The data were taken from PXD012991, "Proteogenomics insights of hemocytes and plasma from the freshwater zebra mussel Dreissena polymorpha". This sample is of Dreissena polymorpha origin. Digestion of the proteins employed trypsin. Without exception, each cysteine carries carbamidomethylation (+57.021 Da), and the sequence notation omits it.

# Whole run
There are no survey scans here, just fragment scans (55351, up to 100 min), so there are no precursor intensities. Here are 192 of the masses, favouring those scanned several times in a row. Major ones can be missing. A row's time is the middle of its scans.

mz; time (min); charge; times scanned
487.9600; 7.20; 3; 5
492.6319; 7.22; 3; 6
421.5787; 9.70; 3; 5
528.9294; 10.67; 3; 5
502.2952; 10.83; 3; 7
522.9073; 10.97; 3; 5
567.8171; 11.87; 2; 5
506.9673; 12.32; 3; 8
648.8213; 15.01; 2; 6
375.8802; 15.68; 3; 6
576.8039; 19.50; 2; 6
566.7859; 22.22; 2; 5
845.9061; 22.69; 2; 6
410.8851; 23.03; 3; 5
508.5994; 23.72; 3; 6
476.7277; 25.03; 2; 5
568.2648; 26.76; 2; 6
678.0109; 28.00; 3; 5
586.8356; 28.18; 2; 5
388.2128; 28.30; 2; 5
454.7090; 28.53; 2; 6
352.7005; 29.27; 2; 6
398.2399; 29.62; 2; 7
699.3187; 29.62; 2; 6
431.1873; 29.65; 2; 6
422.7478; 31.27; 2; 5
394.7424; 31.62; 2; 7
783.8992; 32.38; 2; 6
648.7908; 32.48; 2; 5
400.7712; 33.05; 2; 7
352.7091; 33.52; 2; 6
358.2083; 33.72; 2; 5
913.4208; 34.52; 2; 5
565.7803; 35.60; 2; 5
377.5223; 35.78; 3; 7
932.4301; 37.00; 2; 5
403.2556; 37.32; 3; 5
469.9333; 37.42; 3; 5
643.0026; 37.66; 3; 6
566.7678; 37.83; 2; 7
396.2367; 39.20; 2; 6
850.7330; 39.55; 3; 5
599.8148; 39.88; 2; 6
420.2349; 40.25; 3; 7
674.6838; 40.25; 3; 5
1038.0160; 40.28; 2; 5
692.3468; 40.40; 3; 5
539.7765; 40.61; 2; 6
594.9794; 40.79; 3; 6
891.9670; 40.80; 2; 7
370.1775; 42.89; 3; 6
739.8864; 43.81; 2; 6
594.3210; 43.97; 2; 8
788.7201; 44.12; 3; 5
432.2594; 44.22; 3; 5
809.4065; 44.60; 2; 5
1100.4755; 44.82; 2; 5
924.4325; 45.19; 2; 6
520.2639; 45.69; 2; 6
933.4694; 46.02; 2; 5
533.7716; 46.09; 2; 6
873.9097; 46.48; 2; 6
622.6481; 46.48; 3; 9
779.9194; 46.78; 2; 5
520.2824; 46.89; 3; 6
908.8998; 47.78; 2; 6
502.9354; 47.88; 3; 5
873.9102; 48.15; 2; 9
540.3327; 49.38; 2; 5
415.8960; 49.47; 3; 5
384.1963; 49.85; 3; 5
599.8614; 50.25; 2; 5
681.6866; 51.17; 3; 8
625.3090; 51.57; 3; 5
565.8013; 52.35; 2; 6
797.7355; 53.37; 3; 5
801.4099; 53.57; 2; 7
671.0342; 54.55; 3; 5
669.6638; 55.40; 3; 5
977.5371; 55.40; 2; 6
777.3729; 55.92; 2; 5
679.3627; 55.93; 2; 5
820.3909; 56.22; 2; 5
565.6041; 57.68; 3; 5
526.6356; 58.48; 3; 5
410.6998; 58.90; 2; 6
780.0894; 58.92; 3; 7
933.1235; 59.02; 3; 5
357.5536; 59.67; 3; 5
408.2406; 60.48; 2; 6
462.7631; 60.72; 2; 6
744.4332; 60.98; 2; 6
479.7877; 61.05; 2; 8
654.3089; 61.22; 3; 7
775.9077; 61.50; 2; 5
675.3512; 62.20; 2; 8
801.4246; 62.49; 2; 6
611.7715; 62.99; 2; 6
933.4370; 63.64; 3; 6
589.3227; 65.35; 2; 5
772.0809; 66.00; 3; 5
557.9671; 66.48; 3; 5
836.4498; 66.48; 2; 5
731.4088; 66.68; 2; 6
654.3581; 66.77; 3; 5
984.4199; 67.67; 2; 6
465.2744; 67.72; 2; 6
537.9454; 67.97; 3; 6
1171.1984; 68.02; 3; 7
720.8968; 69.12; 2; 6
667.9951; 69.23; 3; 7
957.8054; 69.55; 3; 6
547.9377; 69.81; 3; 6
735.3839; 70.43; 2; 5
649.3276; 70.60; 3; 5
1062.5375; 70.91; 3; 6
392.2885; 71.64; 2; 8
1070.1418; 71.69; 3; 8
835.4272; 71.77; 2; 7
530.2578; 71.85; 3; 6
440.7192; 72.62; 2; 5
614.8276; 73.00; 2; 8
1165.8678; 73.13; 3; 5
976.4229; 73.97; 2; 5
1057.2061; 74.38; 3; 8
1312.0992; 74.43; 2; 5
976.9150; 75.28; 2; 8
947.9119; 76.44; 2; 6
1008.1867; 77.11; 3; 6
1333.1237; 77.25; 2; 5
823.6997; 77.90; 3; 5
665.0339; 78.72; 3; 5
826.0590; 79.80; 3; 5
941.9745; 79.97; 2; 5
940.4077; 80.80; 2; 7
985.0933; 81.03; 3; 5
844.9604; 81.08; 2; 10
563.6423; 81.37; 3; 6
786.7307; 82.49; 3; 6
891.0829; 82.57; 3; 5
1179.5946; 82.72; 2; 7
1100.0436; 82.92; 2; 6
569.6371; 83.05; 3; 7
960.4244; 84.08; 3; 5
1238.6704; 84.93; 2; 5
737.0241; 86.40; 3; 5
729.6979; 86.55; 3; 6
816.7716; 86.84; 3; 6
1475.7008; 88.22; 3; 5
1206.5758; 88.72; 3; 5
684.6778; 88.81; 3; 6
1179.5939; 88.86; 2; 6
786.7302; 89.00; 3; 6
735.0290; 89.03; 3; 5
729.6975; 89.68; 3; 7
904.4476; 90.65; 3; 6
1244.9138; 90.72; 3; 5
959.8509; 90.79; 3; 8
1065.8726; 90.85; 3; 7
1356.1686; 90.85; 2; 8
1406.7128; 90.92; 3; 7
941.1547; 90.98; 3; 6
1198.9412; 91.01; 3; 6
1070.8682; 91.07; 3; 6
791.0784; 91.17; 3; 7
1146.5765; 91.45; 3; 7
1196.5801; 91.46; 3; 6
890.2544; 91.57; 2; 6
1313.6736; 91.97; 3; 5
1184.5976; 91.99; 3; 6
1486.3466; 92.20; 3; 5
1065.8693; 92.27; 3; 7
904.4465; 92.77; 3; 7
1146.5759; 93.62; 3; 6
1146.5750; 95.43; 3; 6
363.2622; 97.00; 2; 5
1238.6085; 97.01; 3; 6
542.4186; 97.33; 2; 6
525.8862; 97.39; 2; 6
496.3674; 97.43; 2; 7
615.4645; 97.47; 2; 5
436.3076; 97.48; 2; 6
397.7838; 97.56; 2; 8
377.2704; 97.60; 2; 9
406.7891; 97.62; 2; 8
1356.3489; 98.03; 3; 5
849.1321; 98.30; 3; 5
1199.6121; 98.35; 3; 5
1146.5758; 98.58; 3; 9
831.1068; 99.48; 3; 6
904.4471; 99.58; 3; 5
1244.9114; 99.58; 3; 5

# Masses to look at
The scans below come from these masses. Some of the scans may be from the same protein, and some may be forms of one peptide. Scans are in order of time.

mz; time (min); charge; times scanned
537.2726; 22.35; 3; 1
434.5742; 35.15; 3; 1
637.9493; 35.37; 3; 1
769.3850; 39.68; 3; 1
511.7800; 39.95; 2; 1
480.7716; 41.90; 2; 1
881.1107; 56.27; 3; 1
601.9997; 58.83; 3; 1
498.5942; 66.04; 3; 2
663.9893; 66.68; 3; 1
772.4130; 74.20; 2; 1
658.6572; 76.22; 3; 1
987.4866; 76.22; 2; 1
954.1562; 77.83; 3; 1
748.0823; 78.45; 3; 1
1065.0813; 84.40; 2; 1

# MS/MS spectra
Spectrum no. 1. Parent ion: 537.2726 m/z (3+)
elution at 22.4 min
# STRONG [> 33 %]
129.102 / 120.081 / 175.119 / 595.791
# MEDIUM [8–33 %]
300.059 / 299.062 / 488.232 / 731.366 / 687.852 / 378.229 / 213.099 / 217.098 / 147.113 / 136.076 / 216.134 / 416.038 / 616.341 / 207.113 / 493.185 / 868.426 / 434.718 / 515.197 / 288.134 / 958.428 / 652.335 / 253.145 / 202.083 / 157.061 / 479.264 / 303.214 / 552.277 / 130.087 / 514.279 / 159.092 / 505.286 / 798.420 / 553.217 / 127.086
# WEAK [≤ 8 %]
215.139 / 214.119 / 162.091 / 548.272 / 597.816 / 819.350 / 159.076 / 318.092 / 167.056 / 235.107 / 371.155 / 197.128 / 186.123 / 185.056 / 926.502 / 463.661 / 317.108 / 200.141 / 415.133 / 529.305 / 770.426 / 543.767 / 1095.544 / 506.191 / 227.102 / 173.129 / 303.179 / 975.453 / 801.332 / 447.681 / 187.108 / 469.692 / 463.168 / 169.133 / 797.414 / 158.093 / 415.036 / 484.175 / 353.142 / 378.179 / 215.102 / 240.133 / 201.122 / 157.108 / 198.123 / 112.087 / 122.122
Annotation: {"y1": 175.119, "y2": 303.214, "y4": 529.305, "y5": 616.341, "y6": 731.366, "y7": 868.426, "y7 2+": 434.718, "y9": 1095.544, "y9 2+": 548.272, "y10 2+": 597.816, "b2": 202.083, "b3": 317.108, "y1-H2O": 157.108, "y1-NH3": 158.093, "b2-NH3": 185.056, "imm R-NH3": 112.087}
Candidates:
#1 SNDVVNIHDSPEKR: high
#2 FSALSKPEEDSSRR selected as M+1: very low
Another sequence also explains some of the peaks.

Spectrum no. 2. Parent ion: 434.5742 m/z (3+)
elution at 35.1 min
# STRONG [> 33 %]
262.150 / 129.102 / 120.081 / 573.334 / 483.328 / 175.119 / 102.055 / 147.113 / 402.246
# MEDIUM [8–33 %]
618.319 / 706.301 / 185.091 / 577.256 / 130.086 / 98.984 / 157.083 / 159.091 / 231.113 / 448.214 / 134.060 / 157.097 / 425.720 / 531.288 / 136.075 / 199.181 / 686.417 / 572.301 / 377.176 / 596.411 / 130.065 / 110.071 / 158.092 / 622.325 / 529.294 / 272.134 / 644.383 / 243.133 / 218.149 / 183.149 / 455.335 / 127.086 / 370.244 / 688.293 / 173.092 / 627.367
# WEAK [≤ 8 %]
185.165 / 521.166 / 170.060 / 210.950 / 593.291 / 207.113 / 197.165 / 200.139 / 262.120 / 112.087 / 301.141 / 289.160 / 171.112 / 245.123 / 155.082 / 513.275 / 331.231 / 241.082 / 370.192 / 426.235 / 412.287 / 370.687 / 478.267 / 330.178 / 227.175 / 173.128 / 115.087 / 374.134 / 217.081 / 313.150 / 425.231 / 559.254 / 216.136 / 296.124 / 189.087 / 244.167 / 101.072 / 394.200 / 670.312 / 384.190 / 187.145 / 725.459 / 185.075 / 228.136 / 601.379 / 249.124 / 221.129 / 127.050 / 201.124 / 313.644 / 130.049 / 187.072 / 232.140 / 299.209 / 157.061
Annotation: {"y1": 175.119, "y2": 262.150, "y3": 377.176, "y4": 448.214, "y5": 577.256, "y6": 706.301, "b2": 200.139, "b3": 299.209, "b4": 370.244, "b5": 483.328, "b6": 596.411, "b7": 725.459, "y1-NH3": 158.092, "y2-NH3": 245.123, "y6-H2O": 688.293, "a5": 455.335, "imm E": 102.055, "imm R-NH3": 112.087}
Candidates:
#1 KAVALIEEADSR: very high

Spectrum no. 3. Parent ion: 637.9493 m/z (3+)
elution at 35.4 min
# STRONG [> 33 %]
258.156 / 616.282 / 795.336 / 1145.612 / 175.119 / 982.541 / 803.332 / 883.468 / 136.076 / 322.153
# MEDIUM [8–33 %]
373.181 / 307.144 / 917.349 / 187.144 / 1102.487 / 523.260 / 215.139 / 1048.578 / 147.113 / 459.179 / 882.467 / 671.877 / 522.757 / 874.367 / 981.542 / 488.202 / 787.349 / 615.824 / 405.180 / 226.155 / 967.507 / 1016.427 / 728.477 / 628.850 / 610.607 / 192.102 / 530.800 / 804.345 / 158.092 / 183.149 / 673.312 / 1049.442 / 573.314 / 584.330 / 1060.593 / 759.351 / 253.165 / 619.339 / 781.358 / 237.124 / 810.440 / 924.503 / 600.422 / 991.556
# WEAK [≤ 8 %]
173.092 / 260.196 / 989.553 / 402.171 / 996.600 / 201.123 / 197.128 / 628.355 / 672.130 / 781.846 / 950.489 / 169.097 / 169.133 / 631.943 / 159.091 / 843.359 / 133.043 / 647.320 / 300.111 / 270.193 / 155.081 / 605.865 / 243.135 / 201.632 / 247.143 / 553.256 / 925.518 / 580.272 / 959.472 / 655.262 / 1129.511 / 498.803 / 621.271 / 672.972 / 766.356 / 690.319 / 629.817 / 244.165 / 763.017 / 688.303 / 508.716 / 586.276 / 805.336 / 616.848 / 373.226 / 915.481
Annotation: {"y1": 175.119, "y2": 322.153, "y6 2+": 405.180, "b5": 688.303, "b6": 803.332, "b6 2+": 402.171, "b7": 874.367, "b9": 1102.487, "b13 2+": 795.336, "y1-NH3": 158.092, "y2-CH4SO": 258.156, "y3-CH4SO": 373.181, "b2-NH3": 300.111, "a1": 133.043, "prec-CH4SO 3+": 616.282, "prec-NH3 3+": 631.943}
Candidates:
#1 CRELEDALDSERDM[Oxidation]R selected as M+1: low

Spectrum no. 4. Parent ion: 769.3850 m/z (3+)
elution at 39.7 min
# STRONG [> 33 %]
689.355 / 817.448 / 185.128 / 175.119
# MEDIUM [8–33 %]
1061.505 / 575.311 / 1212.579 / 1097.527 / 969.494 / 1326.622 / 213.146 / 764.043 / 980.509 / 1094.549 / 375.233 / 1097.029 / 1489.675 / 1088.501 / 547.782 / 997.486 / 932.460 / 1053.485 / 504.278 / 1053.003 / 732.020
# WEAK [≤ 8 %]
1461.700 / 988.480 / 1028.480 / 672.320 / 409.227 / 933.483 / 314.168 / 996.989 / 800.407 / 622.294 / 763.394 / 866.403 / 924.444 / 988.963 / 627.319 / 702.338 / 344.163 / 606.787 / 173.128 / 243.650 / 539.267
Annotation: {"y1": 175.119, "y3": 375.233, "y4": 504.278, "y5": 575.311, "y6": 689.355, "y7": 817.448, "y7 2+": 409.227, "y8": 980.509, "y9": 1094.549, "y9 2+": 547.782, "y15 2+": 932.460, "y16 2+": 996.989, "y17 2+": 1061.505, "y18 2+": 1097.029, "b2": 185.128, "b3": 314.168, "b8": 969.494, "b10": 1212.579, "b10 2+": 606.787, "b11": 1326.622, "b12": 1489.675, "b14 2+": 866.403, "y6-NH3": 672.320, "y7-NH3": 800.407, "y9-NH3 2+": 539.267, "y16-NH3 2+": 988.480, "y17-NH3 2+": 1053.003, "y18-NH3 2+": 1088.501, "y18 2+ iso1": 1097.527}
Candidates:
#1 LAEELRQEQDNYKNAESLR: very high

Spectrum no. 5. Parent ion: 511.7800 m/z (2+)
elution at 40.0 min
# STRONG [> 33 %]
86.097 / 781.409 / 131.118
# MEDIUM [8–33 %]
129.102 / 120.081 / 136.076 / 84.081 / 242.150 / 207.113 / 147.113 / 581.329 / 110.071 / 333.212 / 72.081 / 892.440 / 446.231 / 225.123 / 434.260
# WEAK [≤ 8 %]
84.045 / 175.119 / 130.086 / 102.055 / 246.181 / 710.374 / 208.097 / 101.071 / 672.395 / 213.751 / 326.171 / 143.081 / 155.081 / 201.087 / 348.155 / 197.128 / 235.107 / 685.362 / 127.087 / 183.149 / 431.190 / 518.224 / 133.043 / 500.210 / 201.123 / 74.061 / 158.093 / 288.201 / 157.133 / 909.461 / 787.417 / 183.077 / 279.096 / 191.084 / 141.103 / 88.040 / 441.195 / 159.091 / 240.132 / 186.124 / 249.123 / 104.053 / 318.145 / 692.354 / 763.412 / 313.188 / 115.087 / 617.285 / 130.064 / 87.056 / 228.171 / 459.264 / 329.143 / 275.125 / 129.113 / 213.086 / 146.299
Annotation: {"y1": 147.113, "y2": 246.181, "y3": 333.212, "y4": 434.260, "y5": 581.329, "y6": 710.374, "y7": 781.409, "y8": 909.461, "b2": 242.150, "b3": 313.188, "y1-H2O": 129.102, "y1-NH3": 130.086, "y2-H2O": 228.171, "y6-H2O": 692.354, "y8-NH3": 892.440, "y8-H2O 2+": 446.231, "b2-NH3": 225.123, "internal AE-H2O": 183.077, "internal AE": 201.087, "internal FT": 249.123, "internal QAE": 329.143, "internal AEF": 348.155, "imm V": 72.081, "imm T": 74.061, "imm E-H2O": 84.045, "imm K-NH3": 84.081, "imm L/I": 86.097, "imm Q": 101.071, "imm E": 102.055, "imm F": 120.081}
Candidates:
#1 LQAEFTSVK: very high

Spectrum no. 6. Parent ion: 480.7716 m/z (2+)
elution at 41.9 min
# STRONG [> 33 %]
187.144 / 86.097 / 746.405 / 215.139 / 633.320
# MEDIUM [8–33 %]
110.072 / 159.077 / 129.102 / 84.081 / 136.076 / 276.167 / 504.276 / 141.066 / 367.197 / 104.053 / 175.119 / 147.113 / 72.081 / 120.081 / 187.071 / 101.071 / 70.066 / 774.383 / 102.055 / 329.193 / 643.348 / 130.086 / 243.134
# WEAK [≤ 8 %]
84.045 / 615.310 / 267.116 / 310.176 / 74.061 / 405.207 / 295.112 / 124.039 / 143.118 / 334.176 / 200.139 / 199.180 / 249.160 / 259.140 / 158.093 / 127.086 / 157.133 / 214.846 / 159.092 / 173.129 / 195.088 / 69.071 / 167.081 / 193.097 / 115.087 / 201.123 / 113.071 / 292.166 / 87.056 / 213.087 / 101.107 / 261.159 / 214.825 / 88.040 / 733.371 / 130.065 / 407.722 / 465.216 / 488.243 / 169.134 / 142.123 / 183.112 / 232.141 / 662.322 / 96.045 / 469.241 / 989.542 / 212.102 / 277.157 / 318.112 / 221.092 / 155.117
Annotation: {"y1": 175.119, "y2": 276.167, "y3": 405.207, "y4": 504.276, "y5": 633.320, "y6": 746.405, "b2": 215.139, "y1-NH3": 158.093, "y2-NH3": 259.140, "y5-H2O": 615.310, "a1": 74.061, "a2": 187.144, "internal IE": 243.134, "imm V": 72.081, "imm E-H2O": 84.045, "imm L/I": 86.097, "imm E": 102.055}
Candidates:
#1 TLIEVETR: very high

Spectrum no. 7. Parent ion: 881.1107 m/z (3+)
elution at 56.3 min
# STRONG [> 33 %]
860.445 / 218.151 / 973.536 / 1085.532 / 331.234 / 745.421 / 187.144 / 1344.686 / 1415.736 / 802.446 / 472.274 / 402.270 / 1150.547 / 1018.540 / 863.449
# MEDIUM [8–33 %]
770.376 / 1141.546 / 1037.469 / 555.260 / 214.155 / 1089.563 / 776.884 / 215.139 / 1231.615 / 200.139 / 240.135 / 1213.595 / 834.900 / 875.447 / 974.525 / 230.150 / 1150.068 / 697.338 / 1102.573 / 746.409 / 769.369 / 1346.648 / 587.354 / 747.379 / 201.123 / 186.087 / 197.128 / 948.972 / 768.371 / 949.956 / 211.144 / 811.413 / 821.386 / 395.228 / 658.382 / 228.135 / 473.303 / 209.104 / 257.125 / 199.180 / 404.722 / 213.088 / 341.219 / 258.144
Annotation: {"y2": 218.151, "y3": 331.234, "y4": 402.270, "y5": 473.303, "y6": 587.354, "y7": 658.382, "y8": 745.421, "y9": 860.445, "y10": 973.536, "y11": 1102.573, "y13": 1344.686, "y14": 1415.736, "y15 2+": 776.884, "y20 2+": 1085.532, "y21 2+": 1150.068, "b2": 215.139, "b4": 472.274, "b9": 1089.563, "b13 2+": 770.376, "b14 2+": 834.900, "b16 2+": 948.972, "y2-H2O": 200.139, "y2-NH3": 201.123, "y12-NH3": 1213.595, "y15-NH3 2+": 768.371, "y21-NH3 2+": 1141.546, "b2-H2O": 197.128, "b12-H2O 2+": 697.338, "a2": 187.144, "prec-NH3 3+": 875.447, "internal AN": 186.087, "internal HA": 209.104, "internal TK": 230.150, "internal KE-H2O": 240.135, "internal ANA": 257.125, "internal KE": 258.144}
Candidates:
#1 LTKENFDLQHANQELDSANAALAK: very high

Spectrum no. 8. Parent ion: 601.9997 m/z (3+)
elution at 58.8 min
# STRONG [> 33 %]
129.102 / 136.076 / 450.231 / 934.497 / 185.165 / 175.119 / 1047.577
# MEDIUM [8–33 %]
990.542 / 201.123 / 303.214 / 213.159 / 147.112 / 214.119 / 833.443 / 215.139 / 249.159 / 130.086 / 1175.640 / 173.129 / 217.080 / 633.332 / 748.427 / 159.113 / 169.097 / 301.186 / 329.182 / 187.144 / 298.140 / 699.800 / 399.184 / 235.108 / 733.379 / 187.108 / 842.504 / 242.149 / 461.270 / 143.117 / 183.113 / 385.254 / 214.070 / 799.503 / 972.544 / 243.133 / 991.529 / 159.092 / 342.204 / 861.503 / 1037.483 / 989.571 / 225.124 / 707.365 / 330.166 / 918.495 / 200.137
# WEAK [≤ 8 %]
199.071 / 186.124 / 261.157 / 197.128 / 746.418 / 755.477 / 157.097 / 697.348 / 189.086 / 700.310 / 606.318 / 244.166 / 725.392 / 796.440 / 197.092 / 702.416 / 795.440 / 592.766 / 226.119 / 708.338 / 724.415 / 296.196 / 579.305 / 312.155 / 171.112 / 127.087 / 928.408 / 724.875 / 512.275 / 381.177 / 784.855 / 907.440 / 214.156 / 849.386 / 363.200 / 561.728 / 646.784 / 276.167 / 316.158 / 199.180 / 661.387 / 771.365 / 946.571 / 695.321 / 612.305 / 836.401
Annotation: {"y1": 175.119, "y2": 303.214, "y5": 633.332, "y6": 746.418, "y7": 833.443, "y8": 934.497, "y9": 1047.577, "y10": 1175.640, "b2": 187.108, "b2-H2O": 169.097, "b3-H2O": 298.140, "a2": 159.113, "internal SEL-H2O": 312.155, "internal SIQ": 329.182, "internal SEL": 330.166}
Candidates:
#1 VSELSIQITSITNDKR: very high

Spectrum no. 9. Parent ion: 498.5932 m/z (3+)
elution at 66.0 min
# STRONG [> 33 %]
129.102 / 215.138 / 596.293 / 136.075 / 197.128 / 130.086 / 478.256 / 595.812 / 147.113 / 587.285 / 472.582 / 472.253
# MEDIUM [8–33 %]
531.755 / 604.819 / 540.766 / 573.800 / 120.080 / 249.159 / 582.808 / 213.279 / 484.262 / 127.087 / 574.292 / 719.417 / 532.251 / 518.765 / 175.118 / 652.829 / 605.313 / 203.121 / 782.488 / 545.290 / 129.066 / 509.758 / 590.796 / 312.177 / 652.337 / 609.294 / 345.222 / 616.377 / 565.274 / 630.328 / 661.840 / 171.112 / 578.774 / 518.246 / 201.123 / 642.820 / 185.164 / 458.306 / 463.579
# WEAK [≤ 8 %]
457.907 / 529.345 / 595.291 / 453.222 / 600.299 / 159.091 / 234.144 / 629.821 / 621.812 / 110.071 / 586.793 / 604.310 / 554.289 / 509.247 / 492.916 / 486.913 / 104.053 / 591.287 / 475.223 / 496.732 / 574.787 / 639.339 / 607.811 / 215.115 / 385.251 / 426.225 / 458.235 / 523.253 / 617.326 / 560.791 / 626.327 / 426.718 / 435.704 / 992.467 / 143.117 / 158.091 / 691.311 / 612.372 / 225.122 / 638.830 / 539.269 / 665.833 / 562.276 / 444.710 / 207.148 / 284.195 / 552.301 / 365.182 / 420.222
Annotation: none
Candidates: unassigned

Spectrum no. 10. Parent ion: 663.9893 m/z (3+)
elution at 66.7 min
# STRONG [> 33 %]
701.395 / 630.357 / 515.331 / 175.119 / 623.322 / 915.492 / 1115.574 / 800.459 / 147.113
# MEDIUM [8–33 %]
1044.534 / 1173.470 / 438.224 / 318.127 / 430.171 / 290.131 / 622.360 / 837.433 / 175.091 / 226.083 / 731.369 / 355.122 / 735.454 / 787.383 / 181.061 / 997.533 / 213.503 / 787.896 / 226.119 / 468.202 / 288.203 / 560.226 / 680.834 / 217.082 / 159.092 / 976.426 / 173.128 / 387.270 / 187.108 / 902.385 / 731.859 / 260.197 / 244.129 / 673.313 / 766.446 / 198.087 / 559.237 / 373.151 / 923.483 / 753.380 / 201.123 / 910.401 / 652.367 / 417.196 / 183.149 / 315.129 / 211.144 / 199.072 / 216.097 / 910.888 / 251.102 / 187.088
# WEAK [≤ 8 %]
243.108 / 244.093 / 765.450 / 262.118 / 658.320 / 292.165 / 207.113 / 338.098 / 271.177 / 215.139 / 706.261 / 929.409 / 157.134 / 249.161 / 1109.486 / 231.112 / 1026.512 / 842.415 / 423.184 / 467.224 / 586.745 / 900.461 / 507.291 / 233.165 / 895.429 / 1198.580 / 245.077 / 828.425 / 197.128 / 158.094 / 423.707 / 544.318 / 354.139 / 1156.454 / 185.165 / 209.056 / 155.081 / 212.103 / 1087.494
Annotation: {"y1": 175.119, "y2": 288.203, "y3": 387.270, "y4": 515.331, "y5": 630.357, "y6": 701.395, "y7": 800.459, "y8": 915.492, "y9": 1044.534, "y10": 1115.574, "b2": 243.108, "y1-NH3": 158.094, "y2-NH3": 271.177, "y9-H2O": 1026.512, "b2-NH3": 226.083, "b3-H2O": 354.139, "b3-NH3": 355.122, "b4-H2O": 467.224, "b8-NH3": 929.409, "b10-NH3": 1173.470, "b10-H2O 2+": 586.745, "prec-NH3 3+": 658.320, "internal ADQ": 315.129}
Candidates:
#1 QNELM[Oxidation]DKAEDVADQVLR: very high

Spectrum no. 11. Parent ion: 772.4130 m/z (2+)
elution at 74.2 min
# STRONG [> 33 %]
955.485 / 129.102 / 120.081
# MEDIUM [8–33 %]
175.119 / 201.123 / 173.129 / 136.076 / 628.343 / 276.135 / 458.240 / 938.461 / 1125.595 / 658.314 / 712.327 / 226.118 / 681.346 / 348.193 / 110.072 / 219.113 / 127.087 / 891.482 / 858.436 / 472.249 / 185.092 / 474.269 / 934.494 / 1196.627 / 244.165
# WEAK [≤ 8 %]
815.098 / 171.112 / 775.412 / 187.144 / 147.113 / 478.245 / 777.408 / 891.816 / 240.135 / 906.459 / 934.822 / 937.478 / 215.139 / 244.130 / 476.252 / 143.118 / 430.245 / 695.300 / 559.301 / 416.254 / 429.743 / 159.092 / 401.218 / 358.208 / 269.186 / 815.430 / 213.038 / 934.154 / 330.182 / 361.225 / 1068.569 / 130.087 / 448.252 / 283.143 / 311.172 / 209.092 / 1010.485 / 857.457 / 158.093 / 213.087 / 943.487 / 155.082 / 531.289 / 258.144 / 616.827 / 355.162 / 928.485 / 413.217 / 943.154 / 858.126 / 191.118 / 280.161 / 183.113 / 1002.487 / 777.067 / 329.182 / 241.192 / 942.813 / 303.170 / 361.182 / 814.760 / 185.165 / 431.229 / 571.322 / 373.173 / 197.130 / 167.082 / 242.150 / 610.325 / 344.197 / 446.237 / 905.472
Annotation: {"y1": 147.113, "y2": 244.165, "y3": 358.208, "y4": 472.249, "y6": 658.314, "y8": 858.436, "y9": 955.485, "y9 2+": 478.245, "y10": 1068.569, "y11": 1125.595, "y12": 1196.627, "b2": 201.123, "b3": 348.193, "b5": 476.252, "y1-H2O": 129.102, "y1-NH3": 130.087, "y9-H2O": 937.478, "y9-NH3": 938.461, "b2-H2O": 183.113, "b3-H2O": 330.182, "b4-H2O": 401.218, "b5-H2O": 458.240, "b6-H2O": 571.322, "a2": 173.129, "a5": 448.252, "internal SLG-H2O": 240.135, "internal AGL": 242.150, "internal SLG": 258.144, "internal FAG": 276.135, "imm F": 120.081}
Candidates:
#1 SLFAGLPSLGENNPK: very high

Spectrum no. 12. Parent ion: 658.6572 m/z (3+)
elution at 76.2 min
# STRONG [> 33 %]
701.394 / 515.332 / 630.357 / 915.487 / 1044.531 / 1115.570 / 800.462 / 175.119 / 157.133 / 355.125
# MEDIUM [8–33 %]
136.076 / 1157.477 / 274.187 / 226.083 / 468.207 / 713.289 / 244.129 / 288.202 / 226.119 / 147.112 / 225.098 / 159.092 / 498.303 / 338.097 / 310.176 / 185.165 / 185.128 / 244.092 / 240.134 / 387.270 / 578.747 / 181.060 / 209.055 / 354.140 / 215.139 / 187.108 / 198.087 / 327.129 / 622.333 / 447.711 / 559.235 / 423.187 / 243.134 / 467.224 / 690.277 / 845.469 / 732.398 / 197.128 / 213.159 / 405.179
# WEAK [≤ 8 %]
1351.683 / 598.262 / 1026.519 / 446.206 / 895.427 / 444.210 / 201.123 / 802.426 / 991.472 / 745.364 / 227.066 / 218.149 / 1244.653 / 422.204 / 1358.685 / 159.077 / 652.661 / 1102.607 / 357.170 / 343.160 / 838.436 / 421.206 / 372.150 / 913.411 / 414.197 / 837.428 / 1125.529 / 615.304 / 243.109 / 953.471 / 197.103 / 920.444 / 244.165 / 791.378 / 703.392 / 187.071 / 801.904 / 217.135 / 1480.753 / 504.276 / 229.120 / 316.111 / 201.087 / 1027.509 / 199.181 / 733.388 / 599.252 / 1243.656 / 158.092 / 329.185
Against scan 10, the neutral mass is about 16.00 Da lighter. Shared peaks include scan 10's y3, y4, y5, y6, y7, y8, y9 and y10.
Annotation: {"y1": 175.119, "y2": 288.202, "y3": 387.270, "y4": 515.332, "y5": 630.357, "y6": 701.394, "y7": 800.462, "y8": 915.487, "y9": 1044.531, "y10": 1115.570, "y11": 1243.656, "y11 2+": 622.333, "y12": 1358.685, "y13 2+": 745.364, "y14 2+": 801.904, "b2": 243.109, "b3": 372.150, "y1-NH3": 158.092, "y4-NH3": 498.303, "y9-H2O": 1026.519, "y9-NH3": 1027.509, "b2-H2O": 225.098, "b2-NH3": 226.083, "b3-H2O": 354.140, "b3-NH3": 355.125, "b4-H2O": 467.224, "b4-NH3": 468.207, "b5-H2O": 598.262, "b5-NH3": 599.252, "b6-H2O": 713.289, "b8-NH3": 913.411, "b10-NH3": 1157.477, "b10-H2O 2+": 578.747, "prec-H2O 3+": 652.661, "internal AD-CO": 159.077, "internal VL-CO": 185.165, "internal AD": 187.071, "internal AE": 201.087, "internal VL": 213.159, "internal EL-CO": 215.139, "internal EL": 243.134, "internal NE": 244.092, "internal DK": 244.129, "internal AED": 316.111, "internal DQV": 343.160, "internal VADQ": 414.197, "internal DKAE": 444.210, "internal MDKA": 446.206, "y11 iso1": 1244.653}
Candidates:
#1 QNELMDKAEDVADQVLR: very high

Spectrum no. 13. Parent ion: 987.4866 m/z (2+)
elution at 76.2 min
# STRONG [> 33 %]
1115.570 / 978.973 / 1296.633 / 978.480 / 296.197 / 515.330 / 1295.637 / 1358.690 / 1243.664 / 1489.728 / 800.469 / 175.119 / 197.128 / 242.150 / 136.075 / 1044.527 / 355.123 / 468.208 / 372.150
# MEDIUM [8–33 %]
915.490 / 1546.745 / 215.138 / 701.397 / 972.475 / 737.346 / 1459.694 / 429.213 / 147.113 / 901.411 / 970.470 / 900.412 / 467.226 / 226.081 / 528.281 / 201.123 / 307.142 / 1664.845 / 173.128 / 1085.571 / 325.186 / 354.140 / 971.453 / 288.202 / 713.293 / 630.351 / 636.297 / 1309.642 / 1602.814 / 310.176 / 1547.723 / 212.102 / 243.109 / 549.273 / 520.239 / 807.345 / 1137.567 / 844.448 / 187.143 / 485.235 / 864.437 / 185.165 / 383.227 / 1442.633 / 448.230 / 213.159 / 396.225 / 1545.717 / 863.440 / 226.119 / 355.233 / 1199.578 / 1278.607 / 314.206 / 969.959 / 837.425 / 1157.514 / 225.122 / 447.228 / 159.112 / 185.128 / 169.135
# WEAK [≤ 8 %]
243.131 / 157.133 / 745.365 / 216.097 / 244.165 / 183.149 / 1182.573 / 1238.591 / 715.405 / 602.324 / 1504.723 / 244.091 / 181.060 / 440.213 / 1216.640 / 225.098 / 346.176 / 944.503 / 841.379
The same neutral mass as scan 12, in a different charge state and at about the same time. The peaks in common include scan 12's y6, y7, y8, y9, y10, y11, y12 and y13 2+.
Annotation: {"y1": 175.119, "y2": 288.202, "y4": 515.330, "y5": 630.351, "y6": 701.397, "y7": 800.469, "y8": 915.490, "y9": 1044.527, "y10": 1115.570, "y11": 1243.664, "y12": 1358.690, "y13": 1489.728, "y13 2+": 745.365, "y14": 1602.814, "b2": 243.109, "b3": 372.150, "b4": 485.235, "b2-H2O": 225.098, "b2-NH3": 226.081, "b3-H2O": 354.140, "b3-NH3": 355.123, "b4-H2O": 467.226, "b4-NH3": 468.208, "b6-H2O": 713.293, "b7-H2O": 841.379, "prec-H2O 2+": 978.480, "prec-NH3 2+": 978.973, "internal VL-CO": 185.165, "internal VL": 213.159, "internal EL-CO": 215.138, "internal NE-CO": 216.097, "internal EL-H2O": 225.122, "internal EL": 243.131, "internal NE": 244.091}
Candidates:
#1 QNELMDKAEDVADQVLR: very high

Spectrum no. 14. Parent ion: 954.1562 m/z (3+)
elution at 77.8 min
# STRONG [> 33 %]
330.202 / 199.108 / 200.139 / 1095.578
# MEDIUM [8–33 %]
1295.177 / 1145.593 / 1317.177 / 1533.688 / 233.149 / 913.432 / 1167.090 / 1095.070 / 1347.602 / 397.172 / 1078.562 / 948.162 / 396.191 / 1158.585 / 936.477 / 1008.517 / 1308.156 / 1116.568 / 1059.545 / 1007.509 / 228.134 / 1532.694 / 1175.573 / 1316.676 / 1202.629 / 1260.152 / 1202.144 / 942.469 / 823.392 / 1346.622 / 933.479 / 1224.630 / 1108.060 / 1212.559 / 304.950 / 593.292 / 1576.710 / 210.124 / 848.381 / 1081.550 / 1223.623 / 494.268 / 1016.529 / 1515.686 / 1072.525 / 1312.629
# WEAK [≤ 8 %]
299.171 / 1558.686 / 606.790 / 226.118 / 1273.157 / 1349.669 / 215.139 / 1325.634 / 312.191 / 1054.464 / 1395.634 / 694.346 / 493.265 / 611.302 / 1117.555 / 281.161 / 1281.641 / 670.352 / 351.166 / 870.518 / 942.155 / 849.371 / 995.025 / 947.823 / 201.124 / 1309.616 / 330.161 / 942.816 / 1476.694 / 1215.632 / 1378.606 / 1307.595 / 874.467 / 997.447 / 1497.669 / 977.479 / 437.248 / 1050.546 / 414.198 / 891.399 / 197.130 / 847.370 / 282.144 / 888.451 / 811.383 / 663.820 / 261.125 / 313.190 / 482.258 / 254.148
Annotation: none
Candidates: unassigned

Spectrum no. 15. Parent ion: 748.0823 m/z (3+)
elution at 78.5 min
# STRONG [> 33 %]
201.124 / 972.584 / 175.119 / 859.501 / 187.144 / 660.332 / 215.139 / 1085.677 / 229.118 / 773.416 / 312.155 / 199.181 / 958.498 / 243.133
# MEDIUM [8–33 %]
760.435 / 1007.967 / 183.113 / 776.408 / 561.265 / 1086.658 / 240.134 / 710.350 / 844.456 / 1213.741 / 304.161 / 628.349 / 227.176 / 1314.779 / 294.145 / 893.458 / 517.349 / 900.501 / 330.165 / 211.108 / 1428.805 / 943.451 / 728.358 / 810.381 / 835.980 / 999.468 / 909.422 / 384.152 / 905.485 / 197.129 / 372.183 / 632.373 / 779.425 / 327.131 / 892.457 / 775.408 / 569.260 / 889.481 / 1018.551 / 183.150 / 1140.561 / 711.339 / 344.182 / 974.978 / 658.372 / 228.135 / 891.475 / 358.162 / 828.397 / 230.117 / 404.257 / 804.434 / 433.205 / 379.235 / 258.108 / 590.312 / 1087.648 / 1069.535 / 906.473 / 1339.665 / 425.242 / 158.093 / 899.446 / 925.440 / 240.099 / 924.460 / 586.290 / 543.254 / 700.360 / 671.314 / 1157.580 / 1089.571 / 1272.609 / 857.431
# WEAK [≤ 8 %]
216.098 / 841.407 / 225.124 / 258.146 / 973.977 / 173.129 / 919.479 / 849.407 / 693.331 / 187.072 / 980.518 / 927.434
Annotation: {"y1": 175.119, "y3": 404.257, "y4": 517.349, "y5": 632.373, "y6": 760.435, "y7": 859.501, "y8": 972.584, "y9": 1085.677, "y10": 1213.741, "y11": 1314.779, "y12": 1428.805, "y13 2+": 779.425, "y14 2+": 835.980, "y15 2+": 900.501, "b2": 229.118, "b3": 330.165, "b10": 1157.580, "y1-NH3": 158.093, "y15-H2O 2+": 891.475, "b2-H2O": 211.108, "b3-H2O": 312.155, "b4-H2O": 425.242, "b10-NH3": 1140.561, "a2": 201.124, "internal TIE": 344.182}
Candidates:
#1 EVTIELENTQIIVQDLTKR: very high

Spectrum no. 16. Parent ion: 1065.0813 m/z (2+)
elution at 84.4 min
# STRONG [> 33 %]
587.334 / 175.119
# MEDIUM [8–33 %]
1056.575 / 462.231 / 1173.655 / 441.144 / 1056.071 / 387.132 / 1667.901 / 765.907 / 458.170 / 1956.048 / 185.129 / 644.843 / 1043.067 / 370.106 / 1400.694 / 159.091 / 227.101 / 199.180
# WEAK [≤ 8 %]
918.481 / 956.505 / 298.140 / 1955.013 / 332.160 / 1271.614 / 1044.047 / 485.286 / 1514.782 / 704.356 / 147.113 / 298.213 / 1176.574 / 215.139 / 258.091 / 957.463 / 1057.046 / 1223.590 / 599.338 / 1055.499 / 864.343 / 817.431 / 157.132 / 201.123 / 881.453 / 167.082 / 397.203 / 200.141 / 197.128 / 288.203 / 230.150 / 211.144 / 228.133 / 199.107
Annotation: {"y1": 175.119, "y4": 462.231, "y6": 704.356, "y7": 817.431, "y8": 918.481, "y10": 1173.655, "y10 2+": 587.334, "y11 2+": 644.843, "y13 2+": 765.907, "b2": 185.129, "b3": 298.213, "b6": 599.338, "b9": 956.505, "b15": 1667.901, "b18": 1955.013, "y12-NH3": 1400.694, "a2": 157.132, "prec-H2O 2+": 1056.071, "prec-NH3 2+": 1056.575, "internal TL-H2O": 197.128, "internal TL": 215.139}
Candidates:
#1 IALATELEDVRTLLESAER: very high

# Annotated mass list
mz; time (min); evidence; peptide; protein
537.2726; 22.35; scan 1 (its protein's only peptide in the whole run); SNDVVNIHDSPEKR; small monomeric GTPase (A0A9D4IQZ4) (rests on one peptide)
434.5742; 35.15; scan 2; KAVALIEEADSR; Paramyosin (A0A9D4QQI0)
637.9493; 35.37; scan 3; CRELEDALDSERDM[Oxidation]R selected as M+1 (only a guess); Paramyosin (A0A9D4QQI0), if the peptide is right
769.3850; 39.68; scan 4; LAEELRQEQDNYKNAESLR; Paramyosin (A0A9D4QQI0)
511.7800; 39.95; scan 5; LQAEFTSVK; Paramyosin (A0A9D4QQI0)
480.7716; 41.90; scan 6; TLIEVETR; Paramyosin (A0A9D4QQI0)
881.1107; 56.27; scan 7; LTKENFDLQHANQELDSANAALAK; Paramyosin (A0A9D4QQI0)
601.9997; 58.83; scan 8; VSELSIQITSITNDKR; Paramyosin (A0A9D4QQI0)
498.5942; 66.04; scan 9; no label; -
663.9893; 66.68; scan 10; QNELM[Oxidation]DKAEDVADQVLR; Surfeit locus protein 4 (A0A9D4DCS6)
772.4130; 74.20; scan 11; SLFAGLPSLGENNPK; Surfeit locus protein 4 (A0A9D4DCS6)
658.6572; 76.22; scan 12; QNELMDKAEDVADQVLR; Surfeit locus protein 4 (A0A9D4DCS6)
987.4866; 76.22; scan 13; QNELMDKAEDVADQVLR; Surfeit locus protein 4 (A0A9D4DCS6)
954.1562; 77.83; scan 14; no label; -
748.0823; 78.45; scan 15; EVTIELENTQIIVQDLTKR; Paramyosin (A0A9D4QQI0)
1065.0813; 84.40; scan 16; IALATELEDVRTLLESAER; Paramyosin (A0A9D4QQI0)

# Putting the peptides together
- Scans 2, 4, 5, 6, 7, 8, 15 and 16: 8 peptides of Paramyosin (DPMN_112278, A0A9D4QQI0). These scans cover residues 202-225, 286-294, 349-367, 522-529, 602-620, 636-651, 688-706 and 821-832 of its 868 residues. Scan 3 may belong here too.
- Scans 10, 11, 12 and 13: 2 peptides of Surfeit locus protein 4 (DPMN_049059, A0A9D4DCS6). These scans cover residues 4-20 and 141-155 of its 270 residues.